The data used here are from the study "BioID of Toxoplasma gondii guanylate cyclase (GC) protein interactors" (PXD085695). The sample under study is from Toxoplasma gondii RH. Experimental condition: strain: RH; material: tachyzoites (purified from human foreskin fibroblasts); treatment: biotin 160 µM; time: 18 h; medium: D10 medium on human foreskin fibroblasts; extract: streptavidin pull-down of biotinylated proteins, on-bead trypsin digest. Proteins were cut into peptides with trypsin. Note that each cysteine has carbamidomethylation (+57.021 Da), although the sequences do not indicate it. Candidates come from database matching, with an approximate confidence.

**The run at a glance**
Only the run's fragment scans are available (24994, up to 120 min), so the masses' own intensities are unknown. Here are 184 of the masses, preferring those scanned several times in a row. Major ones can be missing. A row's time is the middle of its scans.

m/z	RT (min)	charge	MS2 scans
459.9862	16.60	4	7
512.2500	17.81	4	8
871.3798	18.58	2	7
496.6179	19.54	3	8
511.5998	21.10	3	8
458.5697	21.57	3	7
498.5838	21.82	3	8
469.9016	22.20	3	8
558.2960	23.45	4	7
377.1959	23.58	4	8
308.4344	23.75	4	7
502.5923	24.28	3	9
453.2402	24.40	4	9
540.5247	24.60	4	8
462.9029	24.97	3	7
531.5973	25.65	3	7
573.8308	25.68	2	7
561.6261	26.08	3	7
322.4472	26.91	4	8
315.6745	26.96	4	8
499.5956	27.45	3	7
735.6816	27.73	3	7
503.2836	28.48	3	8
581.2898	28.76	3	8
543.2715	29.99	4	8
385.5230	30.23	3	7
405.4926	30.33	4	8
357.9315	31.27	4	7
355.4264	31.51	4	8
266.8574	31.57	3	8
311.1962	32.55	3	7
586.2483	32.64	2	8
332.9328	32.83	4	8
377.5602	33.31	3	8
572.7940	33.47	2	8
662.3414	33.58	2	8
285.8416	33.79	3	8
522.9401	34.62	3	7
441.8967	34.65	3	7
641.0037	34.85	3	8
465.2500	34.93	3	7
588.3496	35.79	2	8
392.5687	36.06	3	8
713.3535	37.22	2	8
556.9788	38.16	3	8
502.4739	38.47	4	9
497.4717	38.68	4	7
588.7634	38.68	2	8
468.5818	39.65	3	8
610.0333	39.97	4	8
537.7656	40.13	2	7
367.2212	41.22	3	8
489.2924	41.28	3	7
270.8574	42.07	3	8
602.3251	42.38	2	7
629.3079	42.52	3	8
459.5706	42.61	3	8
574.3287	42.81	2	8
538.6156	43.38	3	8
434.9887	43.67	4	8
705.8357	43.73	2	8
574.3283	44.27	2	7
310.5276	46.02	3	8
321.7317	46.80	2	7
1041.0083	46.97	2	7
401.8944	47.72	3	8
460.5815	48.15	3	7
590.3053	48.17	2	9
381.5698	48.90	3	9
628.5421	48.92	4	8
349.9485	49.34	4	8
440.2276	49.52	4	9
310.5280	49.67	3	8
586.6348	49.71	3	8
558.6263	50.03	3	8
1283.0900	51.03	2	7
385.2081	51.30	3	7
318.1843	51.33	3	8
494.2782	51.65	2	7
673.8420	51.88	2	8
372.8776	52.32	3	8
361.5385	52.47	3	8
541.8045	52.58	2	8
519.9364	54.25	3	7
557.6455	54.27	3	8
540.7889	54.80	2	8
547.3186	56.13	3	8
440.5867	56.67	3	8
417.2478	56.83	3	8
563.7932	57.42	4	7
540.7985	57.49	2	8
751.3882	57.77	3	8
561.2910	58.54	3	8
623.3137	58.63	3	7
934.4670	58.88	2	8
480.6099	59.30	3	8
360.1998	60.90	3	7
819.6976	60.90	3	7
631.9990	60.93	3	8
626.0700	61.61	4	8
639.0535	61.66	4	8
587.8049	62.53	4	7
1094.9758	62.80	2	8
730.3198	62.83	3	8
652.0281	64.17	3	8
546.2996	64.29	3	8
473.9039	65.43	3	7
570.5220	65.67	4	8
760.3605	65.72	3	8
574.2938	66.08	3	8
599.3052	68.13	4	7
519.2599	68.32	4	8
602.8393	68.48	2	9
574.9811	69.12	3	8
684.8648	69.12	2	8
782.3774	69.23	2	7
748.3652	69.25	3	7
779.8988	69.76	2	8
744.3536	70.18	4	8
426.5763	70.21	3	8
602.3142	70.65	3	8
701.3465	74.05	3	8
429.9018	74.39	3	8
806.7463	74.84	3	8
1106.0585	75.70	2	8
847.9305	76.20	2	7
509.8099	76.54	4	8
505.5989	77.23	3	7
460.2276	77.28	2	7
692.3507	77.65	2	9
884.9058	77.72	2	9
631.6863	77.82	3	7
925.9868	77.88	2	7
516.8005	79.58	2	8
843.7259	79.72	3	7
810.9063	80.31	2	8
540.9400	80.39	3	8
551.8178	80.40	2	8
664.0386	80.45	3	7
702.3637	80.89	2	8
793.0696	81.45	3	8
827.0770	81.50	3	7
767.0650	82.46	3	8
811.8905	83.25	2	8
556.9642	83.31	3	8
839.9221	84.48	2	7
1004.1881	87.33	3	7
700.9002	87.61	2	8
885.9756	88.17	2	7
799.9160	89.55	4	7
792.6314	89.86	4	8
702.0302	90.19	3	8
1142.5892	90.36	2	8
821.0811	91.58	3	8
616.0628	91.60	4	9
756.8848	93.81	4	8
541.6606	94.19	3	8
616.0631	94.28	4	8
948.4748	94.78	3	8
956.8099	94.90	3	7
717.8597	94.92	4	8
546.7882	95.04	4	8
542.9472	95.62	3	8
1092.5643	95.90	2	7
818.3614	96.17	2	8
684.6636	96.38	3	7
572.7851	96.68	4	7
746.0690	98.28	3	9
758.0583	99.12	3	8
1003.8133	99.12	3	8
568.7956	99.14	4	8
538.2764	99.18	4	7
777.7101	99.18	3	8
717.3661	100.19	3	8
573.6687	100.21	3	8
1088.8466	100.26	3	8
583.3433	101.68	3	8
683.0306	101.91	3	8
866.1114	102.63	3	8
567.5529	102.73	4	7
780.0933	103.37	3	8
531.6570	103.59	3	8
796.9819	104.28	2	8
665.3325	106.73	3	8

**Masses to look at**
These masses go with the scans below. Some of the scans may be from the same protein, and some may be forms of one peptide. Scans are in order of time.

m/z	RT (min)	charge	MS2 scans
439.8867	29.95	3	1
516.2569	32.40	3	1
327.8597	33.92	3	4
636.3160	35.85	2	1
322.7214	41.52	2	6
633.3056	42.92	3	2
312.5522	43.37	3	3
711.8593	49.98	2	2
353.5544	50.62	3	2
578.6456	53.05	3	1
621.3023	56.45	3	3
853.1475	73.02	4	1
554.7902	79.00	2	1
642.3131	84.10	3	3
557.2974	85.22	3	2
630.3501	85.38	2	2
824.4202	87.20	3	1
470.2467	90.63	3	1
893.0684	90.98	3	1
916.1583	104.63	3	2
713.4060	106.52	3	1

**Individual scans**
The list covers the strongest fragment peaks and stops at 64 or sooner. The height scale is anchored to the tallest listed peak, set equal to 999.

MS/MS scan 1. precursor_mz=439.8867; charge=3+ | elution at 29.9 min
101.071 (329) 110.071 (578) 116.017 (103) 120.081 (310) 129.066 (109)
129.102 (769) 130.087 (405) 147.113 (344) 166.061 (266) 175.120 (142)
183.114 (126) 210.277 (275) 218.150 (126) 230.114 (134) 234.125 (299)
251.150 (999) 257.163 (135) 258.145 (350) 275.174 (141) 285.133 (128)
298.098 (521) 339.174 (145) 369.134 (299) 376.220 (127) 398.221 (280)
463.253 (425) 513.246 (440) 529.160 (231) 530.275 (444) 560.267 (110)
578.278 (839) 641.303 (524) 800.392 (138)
Suggested sequence: LHFDQVDSTQK, probability 0.99
Ion assignments:
mz,ion
101.071,imm Q
110.071,imm H
120.081,imm F
129.102,y(1)-H2O
130.087,y(1)-NH3
147.113,y(1)
230.114,int TQ
251.150,b(2)
257.163,y(2)-H2O
258.145,y(2)-NH3
275.174,y(2)
285.133,int HF
339.174,y(6)++
376.220,y(3)
398.221,b(3)
463.253,y(4)
513.246,b(4)
560.267,y(5)-H2O
578.278,y(5)
641.303,b(5)

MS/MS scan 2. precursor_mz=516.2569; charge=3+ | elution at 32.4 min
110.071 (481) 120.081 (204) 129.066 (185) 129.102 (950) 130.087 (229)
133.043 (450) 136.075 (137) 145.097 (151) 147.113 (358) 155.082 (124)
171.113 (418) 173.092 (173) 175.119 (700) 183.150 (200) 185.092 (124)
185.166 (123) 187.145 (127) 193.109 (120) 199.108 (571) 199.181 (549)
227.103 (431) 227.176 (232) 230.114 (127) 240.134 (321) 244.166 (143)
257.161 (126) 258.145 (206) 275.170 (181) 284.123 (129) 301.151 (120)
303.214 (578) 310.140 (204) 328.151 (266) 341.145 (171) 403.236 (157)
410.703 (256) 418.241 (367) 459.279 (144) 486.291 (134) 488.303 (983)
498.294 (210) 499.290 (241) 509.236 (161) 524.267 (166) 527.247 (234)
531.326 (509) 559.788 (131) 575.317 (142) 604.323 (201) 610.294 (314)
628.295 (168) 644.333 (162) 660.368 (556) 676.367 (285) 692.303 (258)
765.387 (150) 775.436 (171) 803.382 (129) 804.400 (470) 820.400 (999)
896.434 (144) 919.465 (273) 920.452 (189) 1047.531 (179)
Suggested sequence: TPETAGAVCELDRK, probability 0.99
Ion assignments:
mz,ion
129.102,y(1)-H2O
130.087,y(1)-NH3
133.043,imm C(cam)
147.113,y(1)
171.113,a(2)
199.108,b(2)
230.114,int TAG
257.161,y(4)-H2O++
301.151,int TAGA
303.214,y(2)
310.140,b(3)-H2O
328.151,b(3)
410.703,y(6)++
418.241,y(3)
524.267,y(9)++
527.247,int PETAGA
531.326,y(4)
559.788,y(10)++
628.295,b(7)
660.368,y(5)
820.400,y(6)
919.465,y(7)
1047.531,y(9)

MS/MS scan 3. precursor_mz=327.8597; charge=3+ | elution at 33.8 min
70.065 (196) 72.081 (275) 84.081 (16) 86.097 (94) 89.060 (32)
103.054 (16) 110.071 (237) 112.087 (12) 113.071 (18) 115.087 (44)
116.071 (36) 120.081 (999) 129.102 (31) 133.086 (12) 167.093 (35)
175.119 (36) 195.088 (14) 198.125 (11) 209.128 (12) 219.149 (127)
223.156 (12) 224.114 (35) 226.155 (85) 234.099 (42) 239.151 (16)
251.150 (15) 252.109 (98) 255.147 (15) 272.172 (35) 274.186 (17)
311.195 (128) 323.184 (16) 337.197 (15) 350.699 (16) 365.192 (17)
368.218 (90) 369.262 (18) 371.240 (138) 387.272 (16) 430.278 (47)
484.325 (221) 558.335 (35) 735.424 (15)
Suggested sequence: FVGGHLVRP, probability 0.99
Ion assignments:
mz,ion
70.065,imm P
72.081,imm V
86.097,imm L/I
110.071,imm H
112.087,imm R-NH3
116.071,y(1)
120.081,imm F
167.093,int GH-CO
195.088,int GH
219.149,a(2)
223.156,int HL-CO
251.150,int HL
252.109,int GGH
255.147,y(2)-NH3
272.172,y(2)
311.195,y(5)++
365.192,int GGHL
368.218,y(7)++
369.262,int LVR
371.240,y(3)
484.325,y(4)
735.424,y(7)

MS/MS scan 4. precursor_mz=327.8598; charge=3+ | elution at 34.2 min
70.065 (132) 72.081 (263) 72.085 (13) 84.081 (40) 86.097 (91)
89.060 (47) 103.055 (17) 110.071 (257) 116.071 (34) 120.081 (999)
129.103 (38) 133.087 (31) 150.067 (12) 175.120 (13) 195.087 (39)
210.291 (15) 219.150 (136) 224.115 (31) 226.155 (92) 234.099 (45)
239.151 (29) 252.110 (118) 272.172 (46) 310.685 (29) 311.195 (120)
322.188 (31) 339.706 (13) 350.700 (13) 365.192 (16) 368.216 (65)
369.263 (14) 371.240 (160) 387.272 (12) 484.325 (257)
The same precursor as scan 3 and at about the same time. Recurring here: scan 3's y(1), y(2), y(3), y(4), y(5)++ and y(7)++.
Suggested sequence: FVGGHLVRP, probability 0.99
Ion assignments:
mz,ion
70.065,imm P
72.081,imm V
86.097,imm L/I
110.071,imm H
116.071,y(1)
120.081,imm F
195.087,int GH
219.150,a(2)
252.110,int GGH
272.172,y(2)
311.195,y(5)++
322.188,p-NH3+++
339.706,y(6)++
365.192,int GGHL
368.216,y(7)++
369.263,int LVR
371.240,y(3)
484.325,y(4)

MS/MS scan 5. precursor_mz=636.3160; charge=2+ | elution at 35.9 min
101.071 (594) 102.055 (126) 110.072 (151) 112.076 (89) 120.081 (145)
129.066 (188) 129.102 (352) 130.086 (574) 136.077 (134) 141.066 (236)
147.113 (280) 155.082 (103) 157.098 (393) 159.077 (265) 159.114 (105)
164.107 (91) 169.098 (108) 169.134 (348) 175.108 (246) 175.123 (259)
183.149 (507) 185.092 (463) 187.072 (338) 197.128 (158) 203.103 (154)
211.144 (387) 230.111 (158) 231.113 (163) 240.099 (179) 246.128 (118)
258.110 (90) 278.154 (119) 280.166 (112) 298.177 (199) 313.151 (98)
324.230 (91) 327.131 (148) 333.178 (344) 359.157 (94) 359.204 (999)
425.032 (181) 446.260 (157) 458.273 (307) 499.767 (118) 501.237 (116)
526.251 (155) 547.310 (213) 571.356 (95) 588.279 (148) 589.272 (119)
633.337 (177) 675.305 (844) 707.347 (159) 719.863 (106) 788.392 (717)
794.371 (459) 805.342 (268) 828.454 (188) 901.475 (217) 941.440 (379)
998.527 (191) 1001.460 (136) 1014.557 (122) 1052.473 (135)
Suggested sequence: GESPLLSNDPSR, probability 0.99
Ion assignments:
mz,ion
102.055,imm E
159.077,a(2)
187.072,b(2)
280.166,int SPL-H2O
298.177,int SPL
324.230,int PLL
327.131,int NDP
359.204,y(3)
499.767,y(9)++
588.279,y(5)
675.305,y(6)
788.392,y(7)
901.475,y(8)
998.527,y(9)

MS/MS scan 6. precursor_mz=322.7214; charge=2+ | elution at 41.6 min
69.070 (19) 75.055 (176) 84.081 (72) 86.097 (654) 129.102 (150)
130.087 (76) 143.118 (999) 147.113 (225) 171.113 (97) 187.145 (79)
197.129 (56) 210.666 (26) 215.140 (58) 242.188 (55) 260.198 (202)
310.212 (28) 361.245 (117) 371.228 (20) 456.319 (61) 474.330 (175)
Suggested sequence: none found

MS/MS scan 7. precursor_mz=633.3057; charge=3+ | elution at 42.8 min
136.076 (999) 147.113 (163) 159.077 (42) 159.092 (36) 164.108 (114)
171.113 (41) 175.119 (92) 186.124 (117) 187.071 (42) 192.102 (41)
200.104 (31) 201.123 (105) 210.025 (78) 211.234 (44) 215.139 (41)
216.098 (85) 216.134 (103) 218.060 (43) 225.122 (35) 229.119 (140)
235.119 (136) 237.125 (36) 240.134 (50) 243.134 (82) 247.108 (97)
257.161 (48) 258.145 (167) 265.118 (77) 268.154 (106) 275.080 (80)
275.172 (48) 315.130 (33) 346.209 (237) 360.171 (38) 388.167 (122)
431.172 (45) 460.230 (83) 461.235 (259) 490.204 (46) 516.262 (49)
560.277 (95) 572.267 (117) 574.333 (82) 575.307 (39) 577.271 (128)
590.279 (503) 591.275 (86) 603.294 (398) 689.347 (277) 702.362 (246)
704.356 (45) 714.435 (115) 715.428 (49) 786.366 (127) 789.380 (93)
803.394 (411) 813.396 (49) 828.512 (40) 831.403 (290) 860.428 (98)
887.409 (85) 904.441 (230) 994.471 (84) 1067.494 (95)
Suggested sequence: SKGCGIVEYTNVEDAQK, probability 0.99
Ion assignments:
mz,ion
136.076,imm Y
147.113,y(1)
159.077,int DA-CO
171.113,int GI
186.124,int KG
187.071,int DA
200.104,int AQ
201.123,int VE-CO
216.098,int TN
216.134,b(2)
218.060,int GC
229.119,int VE
237.125,int YT-CO
247.108,int YT-H2O
257.161,y(2)-H2O
258.145,y(2)-NH3
265.118,int YT
275.080,int GCG
275.172,y(2)
315.130,int DAQ
346.209,y(3)
388.167,int GCGI
461.235,y(4)
490.204,b(5)
572.267,y(5)-H2O
590.279,y(5)
603.294,b(6)
689.347,y(6)
702.362,b(7)
786.366,y(7)-NH3
803.394,y(7)
813.396,b(8)-H2O
831.403,b(8)
887.409,y(8)-NH3
904.441,y(8)
994.471,b(9)
1067.494,y(9)

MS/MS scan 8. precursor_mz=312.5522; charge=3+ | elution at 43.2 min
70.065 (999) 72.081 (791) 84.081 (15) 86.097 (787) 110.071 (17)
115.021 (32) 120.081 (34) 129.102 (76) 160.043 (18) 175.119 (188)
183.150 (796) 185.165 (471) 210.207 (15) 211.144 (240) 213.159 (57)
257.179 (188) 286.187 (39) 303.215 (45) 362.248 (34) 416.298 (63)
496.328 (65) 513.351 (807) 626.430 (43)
Suggested sequence: VLPLPLKR, probability 0.99
Ion assignments:
mz,ion
70.065,imm P
72.081,imm V
84.081,imm K-NH3
86.097,imm L/I
175.119,y(1)
183.150,int LP-CO
185.165,a(2)
211.144,int LP
213.159,b(2)
257.179,y(4)++
286.187,y(2)-NH3
303.215,y(2)
362.248,y(6)++
416.298,y(3)
496.328,y(4)-NH3
513.351,y(4)
626.430,y(5)

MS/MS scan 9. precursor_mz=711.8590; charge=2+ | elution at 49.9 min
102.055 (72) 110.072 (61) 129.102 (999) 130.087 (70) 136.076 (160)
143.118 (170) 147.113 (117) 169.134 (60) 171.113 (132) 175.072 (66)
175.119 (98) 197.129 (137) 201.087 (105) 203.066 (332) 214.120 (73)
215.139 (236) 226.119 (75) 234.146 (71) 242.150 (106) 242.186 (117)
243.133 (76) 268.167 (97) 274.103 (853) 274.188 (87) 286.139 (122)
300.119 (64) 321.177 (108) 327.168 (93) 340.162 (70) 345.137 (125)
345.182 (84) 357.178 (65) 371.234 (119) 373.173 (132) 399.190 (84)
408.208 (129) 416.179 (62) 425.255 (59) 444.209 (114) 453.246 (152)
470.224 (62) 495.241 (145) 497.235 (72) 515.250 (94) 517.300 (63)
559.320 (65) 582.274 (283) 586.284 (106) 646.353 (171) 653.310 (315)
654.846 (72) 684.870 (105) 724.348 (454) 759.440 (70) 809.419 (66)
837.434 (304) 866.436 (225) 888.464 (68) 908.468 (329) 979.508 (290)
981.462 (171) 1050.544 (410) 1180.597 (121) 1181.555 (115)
Suggested sequence: SDAVAAALAASSSSSK, probability 0.99
Ion assignments:
mz,ion
129.102,y(1)-H2O
130.087,y(1)-NH3
143.118,int AV-CO
147.113,y(1)
171.113,int AV
175.072,a(2)
203.066,b(2)
214.120,int AAA
234.146,y(2)
242.150,int AVA
274.103,b(3)
286.139,int DAV
321.177,y(3)
357.178,int DAVA
373.173,b(4)
408.208,y(4)
444.209,b(5)
495.241,y(5)
497.235,b(6)-H2O
515.250,b(6)
582.274,y(6)
586.284,b(7)
653.310,y(7)
724.348,y(8)
837.434,y(9)
908.468,y(10)
979.508,y(11)
1050.544,y(12)
Probable co-eluting peptide: ELAEDGYSGVEVR (2+, m/z 712.34): y(1) 175.119, b(2) 243.133, y(2) 274.188, y(5) 559.320, y(6) 646.353, y(7) 809.419, y(8) 866.436, y(9) 981.462

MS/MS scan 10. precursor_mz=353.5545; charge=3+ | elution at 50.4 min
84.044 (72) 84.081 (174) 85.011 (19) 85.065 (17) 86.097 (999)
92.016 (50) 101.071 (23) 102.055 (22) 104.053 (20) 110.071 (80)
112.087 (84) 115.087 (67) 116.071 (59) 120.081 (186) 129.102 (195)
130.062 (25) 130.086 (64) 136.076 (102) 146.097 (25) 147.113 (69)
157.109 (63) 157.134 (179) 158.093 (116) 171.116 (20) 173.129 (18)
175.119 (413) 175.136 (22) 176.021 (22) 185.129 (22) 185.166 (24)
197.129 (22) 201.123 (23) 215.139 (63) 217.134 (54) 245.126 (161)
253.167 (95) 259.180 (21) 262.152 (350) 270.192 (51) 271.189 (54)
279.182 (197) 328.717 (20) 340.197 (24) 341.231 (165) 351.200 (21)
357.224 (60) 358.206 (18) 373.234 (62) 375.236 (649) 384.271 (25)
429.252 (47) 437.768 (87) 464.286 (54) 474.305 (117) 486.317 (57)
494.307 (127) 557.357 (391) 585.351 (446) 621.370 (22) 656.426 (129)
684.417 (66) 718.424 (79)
Suggested sequence: ALRPFVLSR, probability 0.99
Ion assignments:
mz,ion
86.097,imm L/I
112.087,imm R-NH3
120.081,imm F
157.109,y(1)-H2O
157.134,a(2)
158.093,y(1)-NH3
171.116,b(3)++
173.129,int LS-CO
175.119,y(1)
185.129,b(2)
201.123,int LS
245.126,y(2)-NH3
262.152,y(2)
270.192,int LR
341.231,b(3)
351.200,y(6)-NH3++
357.224,y(3)-H2O
358.206,y(3)-NH3
375.236,y(3)
429.252,y(7)-NH3++
437.768,y(7)++
474.305,y(4)
494.307,y(8)++
557.357,a(5)
585.351,b(5)
621.370,y(5)
656.426,a(6)
684.417,b(6)
718.424,y(6)

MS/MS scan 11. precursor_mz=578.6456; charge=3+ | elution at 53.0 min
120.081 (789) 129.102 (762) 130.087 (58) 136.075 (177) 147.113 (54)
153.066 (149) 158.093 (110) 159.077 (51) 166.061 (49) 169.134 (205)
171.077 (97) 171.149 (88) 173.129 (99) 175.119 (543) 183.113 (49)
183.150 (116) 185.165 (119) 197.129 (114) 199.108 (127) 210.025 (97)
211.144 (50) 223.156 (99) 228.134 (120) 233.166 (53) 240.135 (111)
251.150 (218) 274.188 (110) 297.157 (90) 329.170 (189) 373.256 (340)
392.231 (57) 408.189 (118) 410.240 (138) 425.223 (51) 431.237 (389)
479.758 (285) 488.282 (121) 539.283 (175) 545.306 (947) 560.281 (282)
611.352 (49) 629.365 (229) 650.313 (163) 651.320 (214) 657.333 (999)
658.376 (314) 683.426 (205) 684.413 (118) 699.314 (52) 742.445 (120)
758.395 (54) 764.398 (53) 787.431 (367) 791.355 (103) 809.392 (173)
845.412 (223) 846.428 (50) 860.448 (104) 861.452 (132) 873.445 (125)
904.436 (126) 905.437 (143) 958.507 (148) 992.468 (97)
Suggested sequence: SKGVGTVLFSTPEGAQR, probability 0.90
Ion assignments:
mz,ion
120.081,imm F
158.093,y(1)-NH3
175.119,y(1)
199.108,b(2)-NH3
329.170,y(6)++
431.237,y(4)
560.281,y(5)
611.352,b(7)-H2O
629.365,b(7)
657.333,y(6)
742.445,b(8)
845.412,y(8)
Probable co-eluting peptide: EGKLECTEELGDVVR (3+, m/z 578.62): y(2) 274.188, y(3) 373.256, y(4) 488.282, y(5) 545.306, y(7) 787.431

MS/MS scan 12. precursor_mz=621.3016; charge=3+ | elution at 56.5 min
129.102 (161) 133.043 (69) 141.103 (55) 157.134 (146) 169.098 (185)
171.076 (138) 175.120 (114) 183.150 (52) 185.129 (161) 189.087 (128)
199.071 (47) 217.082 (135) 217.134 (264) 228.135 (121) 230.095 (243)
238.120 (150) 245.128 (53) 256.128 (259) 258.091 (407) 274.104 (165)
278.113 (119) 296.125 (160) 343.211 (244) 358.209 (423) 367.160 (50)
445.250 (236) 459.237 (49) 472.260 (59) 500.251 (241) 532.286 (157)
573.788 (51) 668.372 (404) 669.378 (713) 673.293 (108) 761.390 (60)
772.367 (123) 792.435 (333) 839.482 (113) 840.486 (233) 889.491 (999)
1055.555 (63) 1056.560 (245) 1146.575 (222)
Suggested sequence: ESPASPFPCPPLSHPGGK, probability 0.90
Ion assignments:
mz,ion
129.102,y(1)-H2O
133.043,imm C(cam)
189.087,a(2)
199.071,b(2)-H2O
217.082,b(2)
238.120,int SPA-H2O
256.128,int SPA
296.125,b(3)-H2O
358.209,y(4)
367.160,b(4)-H2O
445.250,y(9)++
500.251,int PASPF
532.286,int PPLSH
573.788,y(11)++
792.435,y(8)
889.491,y(9)
1146.575,y(11)

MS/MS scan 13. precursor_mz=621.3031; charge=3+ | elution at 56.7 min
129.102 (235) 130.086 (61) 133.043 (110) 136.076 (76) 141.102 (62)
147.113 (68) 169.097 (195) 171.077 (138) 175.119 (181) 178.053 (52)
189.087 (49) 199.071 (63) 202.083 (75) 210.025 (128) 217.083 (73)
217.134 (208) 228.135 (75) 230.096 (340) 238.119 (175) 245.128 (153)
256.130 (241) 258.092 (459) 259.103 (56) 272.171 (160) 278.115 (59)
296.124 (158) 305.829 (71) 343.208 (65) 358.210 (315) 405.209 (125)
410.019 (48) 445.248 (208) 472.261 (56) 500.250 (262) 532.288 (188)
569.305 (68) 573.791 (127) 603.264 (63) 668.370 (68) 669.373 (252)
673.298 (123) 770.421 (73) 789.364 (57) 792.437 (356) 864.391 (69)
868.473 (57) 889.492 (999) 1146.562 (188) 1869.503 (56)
Same precursor as scan 12 and at about the same time. Shared peaks include scan 12's b(2), y(4), y(8), y(9), y(9)++, y(11) and y(11)++.
Suggested sequence: ESPASPFPCPPLSHPGGK, probability 0.90
Ion assignments:
mz,ion
129.102,y(1)-H2O
130.086,y(1)-NH3
133.043,imm C(cam)
147.113,y(1)
189.087,a(2)
199.071,b(2)-H2O
217.083,b(2)
238.119,int SPA-H2O
256.130,int SPA
296.124,b(3)-H2O
358.210,y(4)
445.248,y(9)++
500.250,int PASPF
532.288,int PPLSH
573.791,y(11)++
792.437,y(8)
889.492,y(9)
1146.562,y(11)

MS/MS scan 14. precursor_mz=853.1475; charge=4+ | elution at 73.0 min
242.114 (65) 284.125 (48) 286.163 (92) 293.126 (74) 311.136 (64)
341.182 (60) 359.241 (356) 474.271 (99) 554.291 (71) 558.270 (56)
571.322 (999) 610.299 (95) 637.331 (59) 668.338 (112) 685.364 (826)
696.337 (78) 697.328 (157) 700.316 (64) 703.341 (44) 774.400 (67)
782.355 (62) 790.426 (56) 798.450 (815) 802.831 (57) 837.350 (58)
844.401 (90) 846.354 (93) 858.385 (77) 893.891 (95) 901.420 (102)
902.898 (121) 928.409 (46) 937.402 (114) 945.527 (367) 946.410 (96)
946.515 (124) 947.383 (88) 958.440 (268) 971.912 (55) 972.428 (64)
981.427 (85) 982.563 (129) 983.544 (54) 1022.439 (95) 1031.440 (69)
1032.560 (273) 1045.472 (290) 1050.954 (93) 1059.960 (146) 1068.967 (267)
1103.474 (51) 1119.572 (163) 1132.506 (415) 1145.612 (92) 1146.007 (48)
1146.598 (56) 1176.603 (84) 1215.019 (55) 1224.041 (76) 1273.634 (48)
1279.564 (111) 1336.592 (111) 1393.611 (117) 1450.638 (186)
Suggested sequence: KPDTEEGTSGTFCGHSLSSTGPGSSFLNPDAIR, probability 0.99
Ion assignments:
mz,ion
242.114,int PGS
284.125,int PDA
286.163,y(5)++
341.182,b(3)
359.241,y(3)
474.271,y(4)
554.291,y(5)-NH3
571.322,y(5)
637.331,y(12)++
668.338,y(6)-NH3
685.364,y(6)
700.316,b(6)
798.450,y(7)
802.831,b(15)++
837.350,b(16)-H2O++
846.354,b(16)++
858.385,b(8)
893.891,b(17)-H2O++
902.898,b(17)++
937.402,b(18)-H2O++
945.527,y(8)
946.410,b(18)++
981.427,b(19)-NH3++
1031.440,b(20)-H2O++
1032.560,y(9)
1059.960,b(21)-H2O++
1068.967,b(21)++
1103.474,b(11)
1119.572,y(10)
1146.007,b(23)++
1176.603,y(11)
1224.041,b(25)-H2O++

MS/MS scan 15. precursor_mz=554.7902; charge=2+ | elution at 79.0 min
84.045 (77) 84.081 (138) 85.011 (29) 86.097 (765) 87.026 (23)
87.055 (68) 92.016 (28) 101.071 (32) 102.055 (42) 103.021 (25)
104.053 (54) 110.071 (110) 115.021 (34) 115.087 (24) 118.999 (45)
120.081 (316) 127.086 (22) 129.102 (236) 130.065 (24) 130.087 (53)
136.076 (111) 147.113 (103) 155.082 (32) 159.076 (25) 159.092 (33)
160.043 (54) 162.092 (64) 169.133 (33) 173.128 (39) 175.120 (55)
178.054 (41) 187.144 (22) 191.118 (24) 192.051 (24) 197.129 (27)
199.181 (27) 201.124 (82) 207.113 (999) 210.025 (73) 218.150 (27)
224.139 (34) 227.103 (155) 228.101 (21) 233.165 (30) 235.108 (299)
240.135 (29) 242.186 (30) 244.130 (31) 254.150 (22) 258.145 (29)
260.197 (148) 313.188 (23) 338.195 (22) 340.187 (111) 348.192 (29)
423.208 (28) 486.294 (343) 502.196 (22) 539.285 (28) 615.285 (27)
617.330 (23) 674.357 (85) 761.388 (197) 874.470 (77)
Suggested sequence: SFLSGMPELK, probability 0.99
Ion assignments:
mz,ion
84.045,imm E-H2O
84.081,imm K-NH3
86.097,imm L/I
102.055,imm E
104.053,imm M
120.081,imm F
129.102,y(1)-H2O
130.087,y(1)-NH3
147.113,y(1)
173.128,int LS-CO
201.124,int LS
207.113,a(2)
227.103,int PE
235.108,b(2)
240.135,int LSG-H2O
242.186,y(2)-H2O
258.145,int LSG
260.197,y(2)
340.187,int PEL
348.192,b(3)
486.294,y(4)
617.330,y(5)
674.357,y(6)
761.388,y(7)
874.470,y(8)

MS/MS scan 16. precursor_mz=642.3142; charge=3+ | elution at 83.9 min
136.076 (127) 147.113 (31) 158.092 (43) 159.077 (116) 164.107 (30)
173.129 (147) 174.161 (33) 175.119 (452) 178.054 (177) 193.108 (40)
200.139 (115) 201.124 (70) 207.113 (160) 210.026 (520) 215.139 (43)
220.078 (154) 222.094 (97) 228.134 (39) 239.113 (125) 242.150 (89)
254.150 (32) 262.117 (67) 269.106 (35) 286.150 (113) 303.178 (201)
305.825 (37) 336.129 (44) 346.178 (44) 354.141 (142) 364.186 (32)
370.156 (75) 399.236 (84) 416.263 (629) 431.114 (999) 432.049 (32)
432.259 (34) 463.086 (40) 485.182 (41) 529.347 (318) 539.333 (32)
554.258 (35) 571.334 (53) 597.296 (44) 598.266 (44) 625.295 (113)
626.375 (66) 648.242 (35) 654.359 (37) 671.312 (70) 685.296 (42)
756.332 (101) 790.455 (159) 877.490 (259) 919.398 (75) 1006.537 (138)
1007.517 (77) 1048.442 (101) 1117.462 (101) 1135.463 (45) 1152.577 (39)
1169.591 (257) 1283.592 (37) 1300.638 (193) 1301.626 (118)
Suggested sequence: ASLDTHMYESFNILQR, probability 0.99
Ion assignments:
mz,ion
136.076,imm Y
158.092,y(1)-NH3
159.077,b(2)
173.129,int SL-CO
175.119,y(1)
200.139,int NI-CO
201.124,int SL
228.134,int NI
239.113,int TH
242.150,int LQ
254.150,b(3)-H2O
262.117,int FN
269.106,int HM
286.150,y(2)-NH3
303.178,y(2)
336.129,int DTH-H2O
354.141,int DTH
370.156,int THM
399.236,y(3)-NH3
416.263,y(3)
485.182,int DTHM
529.347,y(4)
597.296,a(6)
625.295,b(6)
756.332,b(7)
790.455,y(6)
877.490,y(7)
919.398,b(8)
1006.537,y(8)
1048.442,b(9)
1117.462,b(10)-H2O
1152.577,y(9)-NH3
1169.591,y(9)
1300.638,y(10)

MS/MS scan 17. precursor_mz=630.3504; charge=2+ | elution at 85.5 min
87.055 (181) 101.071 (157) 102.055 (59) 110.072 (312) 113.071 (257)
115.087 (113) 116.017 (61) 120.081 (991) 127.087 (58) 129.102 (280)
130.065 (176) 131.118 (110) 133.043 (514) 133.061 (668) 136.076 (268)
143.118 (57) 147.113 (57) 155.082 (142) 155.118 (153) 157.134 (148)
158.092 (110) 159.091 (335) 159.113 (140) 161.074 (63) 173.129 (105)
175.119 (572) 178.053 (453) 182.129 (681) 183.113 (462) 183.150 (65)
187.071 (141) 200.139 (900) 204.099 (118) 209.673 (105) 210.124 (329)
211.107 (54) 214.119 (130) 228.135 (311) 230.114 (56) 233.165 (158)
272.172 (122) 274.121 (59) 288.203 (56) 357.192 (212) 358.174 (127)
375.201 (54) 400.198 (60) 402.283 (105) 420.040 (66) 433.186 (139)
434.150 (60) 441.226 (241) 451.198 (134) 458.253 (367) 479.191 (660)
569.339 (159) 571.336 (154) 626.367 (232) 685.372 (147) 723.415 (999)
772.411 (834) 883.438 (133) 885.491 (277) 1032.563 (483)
Suggested sequence: QVFISNLPWR, probability 0.99
Ion assignments:
mz,ion
87.055,imm N
101.071,a(1)
120.081,imm F
158.092,y(1)-NH3
159.091,imm W
175.119,y(1)
200.139,a(2)
210.124,b(2)-H2O
211.107,b(2)-NH3
228.135,b(2)
357.192,b(3)-H2O
358.174,b(3)-NH3
375.201,b(3)
441.226,y(3)-NH3
458.253,y(3)
571.336,y(4)
685.372,y(5)
772.411,y(6)
885.491,y(7)
1032.563,y(8)

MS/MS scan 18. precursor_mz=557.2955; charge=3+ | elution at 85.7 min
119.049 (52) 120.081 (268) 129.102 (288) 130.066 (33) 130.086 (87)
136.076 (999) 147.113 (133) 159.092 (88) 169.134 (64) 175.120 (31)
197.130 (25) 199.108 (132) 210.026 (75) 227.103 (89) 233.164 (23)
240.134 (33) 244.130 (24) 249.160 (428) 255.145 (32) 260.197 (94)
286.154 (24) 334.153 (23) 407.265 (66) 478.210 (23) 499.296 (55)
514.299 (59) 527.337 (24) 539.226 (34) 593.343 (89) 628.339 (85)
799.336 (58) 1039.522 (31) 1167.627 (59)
Suggested sequence: YLPEKDTMVWFIK, probability 0.99
Ion assignments:
mz,ion
120.081,imm F
129.102,y(1)-H2O
130.086,y(1)-NH3
136.076,imm Y
147.113,y(1)
159.092,imm W
199.108,int PE-CO
227.103,int PE
244.130,int KD
249.160,a(2)
260.197,y(2)
286.154,int VW
334.153,int WF
407.265,y(3)
593.343,y(4)
1039.522,y(8)
1167.627,y(9)

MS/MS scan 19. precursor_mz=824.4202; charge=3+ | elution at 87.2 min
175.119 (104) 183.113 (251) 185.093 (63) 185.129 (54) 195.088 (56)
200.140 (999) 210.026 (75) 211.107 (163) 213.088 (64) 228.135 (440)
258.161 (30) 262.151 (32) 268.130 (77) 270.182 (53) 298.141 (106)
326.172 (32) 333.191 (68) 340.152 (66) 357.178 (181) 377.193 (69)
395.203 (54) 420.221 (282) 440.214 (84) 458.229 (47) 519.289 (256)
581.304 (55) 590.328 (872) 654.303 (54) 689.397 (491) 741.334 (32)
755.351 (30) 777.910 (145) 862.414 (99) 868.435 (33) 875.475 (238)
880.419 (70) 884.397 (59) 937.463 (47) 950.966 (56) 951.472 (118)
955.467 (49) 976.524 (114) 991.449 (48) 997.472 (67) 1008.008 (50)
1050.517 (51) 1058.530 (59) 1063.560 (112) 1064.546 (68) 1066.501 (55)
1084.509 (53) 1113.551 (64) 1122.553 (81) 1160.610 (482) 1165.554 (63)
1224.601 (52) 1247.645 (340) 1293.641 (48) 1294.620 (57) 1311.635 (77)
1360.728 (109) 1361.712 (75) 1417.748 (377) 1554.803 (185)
Suggested sequence: NLETLCSVHGLSPSTWVAVSASR, probability 0.99
Ion assignments:
mz,ion
175.119,y(1)
185.093,int SP
195.088,int HG
200.140,a(2)
211.107,b(2)-NH3
228.135,b(2)
262.151,y(2)
270.182,int VAV
333.191,y(3)
340.152,b(3)-NH3
357.178,b(3)
395.203,int HGLS
420.221,y(4)
440.214,b(4)-H2O
458.229,b(4)
519.289,y(5)
590.328,y(6)
689.397,y(7)
777.910,y(15)++
875.475,y(8)
950.966,y(18)++
951.472,y(18)++ iso1
976.524,y(9)
1063.560,y(10)
1113.551,y(21)-H2O++
1122.553,y(21)++
1160.610,y(11)
1224.601,b(11)
1247.645,y(12)
1293.641,b(12)-H2O
1294.620,b(12)-NH3
1311.635,b(12)
1360.728,y(13)
1417.748,y(14)
1554.803,y(15)

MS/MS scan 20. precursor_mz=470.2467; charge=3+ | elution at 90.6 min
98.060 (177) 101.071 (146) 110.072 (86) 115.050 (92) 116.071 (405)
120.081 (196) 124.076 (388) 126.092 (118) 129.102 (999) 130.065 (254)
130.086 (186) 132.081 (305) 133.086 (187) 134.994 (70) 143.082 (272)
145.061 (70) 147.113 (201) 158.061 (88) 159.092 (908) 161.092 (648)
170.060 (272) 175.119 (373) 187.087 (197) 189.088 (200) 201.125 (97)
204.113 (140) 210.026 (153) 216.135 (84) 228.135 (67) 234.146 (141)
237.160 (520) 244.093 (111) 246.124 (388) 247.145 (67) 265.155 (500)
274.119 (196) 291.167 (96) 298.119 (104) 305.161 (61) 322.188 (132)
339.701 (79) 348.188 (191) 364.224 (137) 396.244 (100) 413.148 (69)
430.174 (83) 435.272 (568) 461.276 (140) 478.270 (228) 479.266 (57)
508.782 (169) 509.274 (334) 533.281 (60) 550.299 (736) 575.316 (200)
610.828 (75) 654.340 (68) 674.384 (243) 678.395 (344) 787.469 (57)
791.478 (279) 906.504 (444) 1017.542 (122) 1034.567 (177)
Suggested sequence: TSWQDLKDLFR, probability 0.99
Ion assignments:
mz,ion
101.071,imm Q
120.081,imm F
159.092,imm W
161.092,a(2)
175.119,y(1)
189.088,b(2)
244.093,int QD
246.124,int SW-CO
274.119,int SW
305.161,y(2)-NH3
322.188,y(2)
339.701,y(5)++
396.244,y(6)++
430.174,int WQD
435.272,y(3)
508.782,y(8)-H2O++
509.274,y(8)-NH3++
550.299,y(4)
610.828,y(9)++
654.340,y(10)++
678.395,y(5)
791.478,y(6)
906.504,y(7)
1017.542,y(8)-NH3
1034.567,y(8)

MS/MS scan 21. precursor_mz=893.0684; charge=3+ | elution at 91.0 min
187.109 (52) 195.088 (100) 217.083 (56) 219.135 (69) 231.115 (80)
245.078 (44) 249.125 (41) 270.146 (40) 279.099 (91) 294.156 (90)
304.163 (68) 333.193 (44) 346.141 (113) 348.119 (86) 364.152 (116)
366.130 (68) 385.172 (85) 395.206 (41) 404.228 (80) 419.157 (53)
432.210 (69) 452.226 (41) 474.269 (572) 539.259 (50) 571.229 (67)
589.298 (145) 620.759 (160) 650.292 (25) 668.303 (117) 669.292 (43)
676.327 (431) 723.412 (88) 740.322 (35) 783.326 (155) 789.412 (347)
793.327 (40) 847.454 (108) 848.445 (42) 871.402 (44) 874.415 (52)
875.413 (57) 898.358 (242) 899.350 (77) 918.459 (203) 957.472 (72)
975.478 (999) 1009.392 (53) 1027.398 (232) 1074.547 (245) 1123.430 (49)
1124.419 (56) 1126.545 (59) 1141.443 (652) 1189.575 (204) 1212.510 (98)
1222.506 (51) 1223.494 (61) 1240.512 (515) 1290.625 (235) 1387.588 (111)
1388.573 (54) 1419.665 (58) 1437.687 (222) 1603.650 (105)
Suggested sequence: HGVTGSEDDENVFTDVGELSDGLER, probability 0.99
Ion assignments:
mz,ion
195.088,b(2)
217.083,int SE
231.115,int FT-H2O
245.078,int ED
249.125,int FT
294.156,b(3)
304.163,y(2)
346.141,int FTD-H2O
364.152,int FTD
395.206,b(4)
452.226,b(5)
474.269,y(4)
539.259,b(6)
571.229,b(11)++
589.298,y(5)
620.759,b(12)++
650.292,b(7)-H2O
668.303,b(7)
676.327,y(6)
783.326,b(8)
789.412,y(7)
793.327,b(15)-H2O++
898.358,b(9)
918.459,y(8)
957.472,y(9)-H2O
975.478,y(9)
1009.392,b(10)-H2O
1027.398,b(10)
1074.547,y(10)
1123.430,b(11)-H2O
1124.419,b(11)-NH3
1141.443,b(11)
1189.575,y(11)
1212.510,a(12)
1222.506,b(12)-H2O
1223.494,b(12)-NH3
1240.512,b(12)
1290.625,y(12)
1387.588,b(13)
1437.687,y(13)
1603.650,b(15)

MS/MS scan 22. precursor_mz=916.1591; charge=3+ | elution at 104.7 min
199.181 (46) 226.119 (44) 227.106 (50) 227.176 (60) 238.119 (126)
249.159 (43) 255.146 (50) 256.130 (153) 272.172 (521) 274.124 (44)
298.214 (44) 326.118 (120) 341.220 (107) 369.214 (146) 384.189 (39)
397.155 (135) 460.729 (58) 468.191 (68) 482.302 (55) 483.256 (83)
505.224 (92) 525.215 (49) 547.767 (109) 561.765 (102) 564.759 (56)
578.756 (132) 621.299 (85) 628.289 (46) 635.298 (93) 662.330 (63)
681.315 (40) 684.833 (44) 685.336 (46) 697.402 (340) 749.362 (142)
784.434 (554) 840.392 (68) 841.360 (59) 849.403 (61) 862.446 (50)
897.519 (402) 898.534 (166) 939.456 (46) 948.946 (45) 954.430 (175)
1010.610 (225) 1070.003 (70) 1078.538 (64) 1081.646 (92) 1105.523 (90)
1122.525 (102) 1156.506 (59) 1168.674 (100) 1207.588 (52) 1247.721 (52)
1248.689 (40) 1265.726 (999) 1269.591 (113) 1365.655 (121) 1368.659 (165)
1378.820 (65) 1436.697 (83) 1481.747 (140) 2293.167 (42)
Suggested sequence: ICGVLCHNPAFVLPSALISPAVSAPR, probability 0.99
Ion assignments:
mz,ion
199.181,int LI-CO
227.176,int LI
238.119,int PSA-H2O
255.146,y(2)-NH3
256.130,int PSA
272.172,y(2)
274.124,b(2)
298.214,int ALI
369.214,int LPSA
482.302,int PSALI
561.765,b(10)++
635.298,b(11)++
684.833,b(12)++
685.336,b(12)++ iso1
697.402,y(7)
784.434,y(8)
840.392,b(7)
897.519,y(9)
954.430,b(8)
1010.610,y(10)
1081.646,y(11)
1122.525,b(10)
1168.674,y(12)
1247.721,y(13)-H2O
1248.689,y(13)-NH3
1265.726,y(13)
1269.591,b(11)
1368.659,b(12)
1378.820,y(14)
1481.747,b(13)

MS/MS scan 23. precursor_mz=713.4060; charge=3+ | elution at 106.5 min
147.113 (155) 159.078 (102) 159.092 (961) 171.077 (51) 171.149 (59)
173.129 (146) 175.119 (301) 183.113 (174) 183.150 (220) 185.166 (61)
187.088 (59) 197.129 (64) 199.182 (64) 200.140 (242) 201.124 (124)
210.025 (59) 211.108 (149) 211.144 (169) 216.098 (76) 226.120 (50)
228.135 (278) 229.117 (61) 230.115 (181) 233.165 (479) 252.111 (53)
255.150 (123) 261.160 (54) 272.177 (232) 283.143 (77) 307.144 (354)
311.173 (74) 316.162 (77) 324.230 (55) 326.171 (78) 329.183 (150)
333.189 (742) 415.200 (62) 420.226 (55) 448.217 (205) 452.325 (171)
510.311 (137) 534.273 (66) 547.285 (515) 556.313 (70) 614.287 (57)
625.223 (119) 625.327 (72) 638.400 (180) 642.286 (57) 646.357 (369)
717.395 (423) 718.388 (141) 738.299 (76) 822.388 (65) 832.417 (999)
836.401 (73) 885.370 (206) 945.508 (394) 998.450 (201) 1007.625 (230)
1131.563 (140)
Suggested sequence: LNTQVKPLIWIDAVVDTGR, probability 0.99
Ion assignments:
mz,ion
159.078,int TG
159.092,imm W
175.119,y(1)
183.150,int PL-CO
200.140,a(2)
201.124,int ID-CO
211.108,b(2)-NH3
211.144,int PL
216.098,y(4)-NH3++
228.135,b(2)
229.117,int ID
230.115,int TQ
311.173,b(3)-H2O
316.162,y(3)-NH3
324.230,int PLI
329.183,b(3)
333.189,y(3)
415.200,int WID
448.217,y(4)
452.325,int KPLI
510.311,int PLIW
547.285,y(5)
556.313,b(5)
646.357,y(6)
717.395,y(7)
832.417,y(8)
945.508,y(9)
1007.625,b(9)

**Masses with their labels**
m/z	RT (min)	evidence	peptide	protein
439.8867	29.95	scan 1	LHFDQVDSTQK	Biotin-acetyl-CoA-carboxylase ligase (V4ZNA0)
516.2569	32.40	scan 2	TPETAGAVCELDRK	Glycerol-3-phosphate acyltransferase, putative (B6KAW1)
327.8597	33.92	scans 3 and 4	FVGGHLVRP	Biotin-acetyl-CoA-carboxylase ligase (V4ZNA0)
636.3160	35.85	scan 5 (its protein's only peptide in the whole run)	GESPLLSNDPSR	Protein kinase (V4ZUB4) (rests on one peptide)
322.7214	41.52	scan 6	unlabelled	-
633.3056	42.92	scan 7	SKGCGIVEYTNVEDAQK	Gbp1p protein, putative (B9PLQ7)
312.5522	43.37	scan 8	VLPLPLKR	Biotin-acetyl-CoA-carboxylase ligase (V4ZNA0)
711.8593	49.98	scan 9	SDAVAAALAASSSSSK	Biotin-acetyl-CoA-carboxylase ligase (V4ZNA0)
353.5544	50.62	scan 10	ALRPFVLSR	Biotin-acetyl-CoA-carboxylase ligase (V4ZNA0)
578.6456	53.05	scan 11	SKGVGTVLFSTPEGAQR	Gbp1p protein, putative (B9PLQ7)
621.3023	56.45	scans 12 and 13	ESPASPFPCPPLSHPGGK	Biotin-acetyl-CoA-carboxylase ligase (V4ZNA0)
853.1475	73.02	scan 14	KPDTEEGTSGTFCGHSLSSTGPGSSFLNPDAIR	Biotin-acetyl-CoA-carboxylase ligase (V4ZNA0)
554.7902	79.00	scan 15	SFLSGMPELK	Mu1 adaptin (A0A0F7V451)
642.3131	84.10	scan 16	ASLDTHMYESFNILQR	Biotin-acetyl-CoA-carboxylase ligase (V4ZNA0)
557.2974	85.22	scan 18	YLPEKDTMVWFIK	Mu1 adaptin (A0A0F7V451)
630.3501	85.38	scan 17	QVFISNLPWR	Gbp1p protein, putative (B9PLQ7)
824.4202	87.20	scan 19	NLETLCSVHGLSPSTWVAVSASR	Biotin-acetyl-CoA-carboxylase ligase (V4ZNA0)
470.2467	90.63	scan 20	TSWQDLKDLFR	Gbp1p protein, putative (B9PLQ7)
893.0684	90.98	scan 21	HGVTGSEDDENVFTDVGELSDGLER	Biotin-acetyl-CoA-carboxylase ligase (V4ZNA0)
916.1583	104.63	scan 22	ICGVLCHNPAFVLPSALISPAVSAPR	Biotin-acetyl-CoA-carboxylase ligase (V4ZNA0)
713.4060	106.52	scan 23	LNTQVKPLIWIDAVVDTGR	Mu1 adaptin (A0A0F7V451)

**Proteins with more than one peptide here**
- Scans 1, 3, 4, 8, 9, 10, 12, 13, 14, 16, 19, 21 and 22: 11 peptides of Biotin-acetyl-CoA-carboxylase ligase (TGVEG_289760, V4ZNA0). These scans cover residues 393-410, 418-436, 441-463, 541-582, 703-751, 756-764, 811-835 and 894-902 of its 902 residues.
- Scans 7, 11, 17 and 20: 4 peptides of Gbp1p protein, putative (BN1205_072100, B9PLQ7). These scans cover residues 61-77, 216-236 and 254-270 of its 293 residues.
- Scans 15, 18 and 23: 3 peptides of Mu1 adaptin (BN1205_083530, A0A0F7V451). These scans cover residues 204-213, 273-291 and 339-351 of its 430 residues.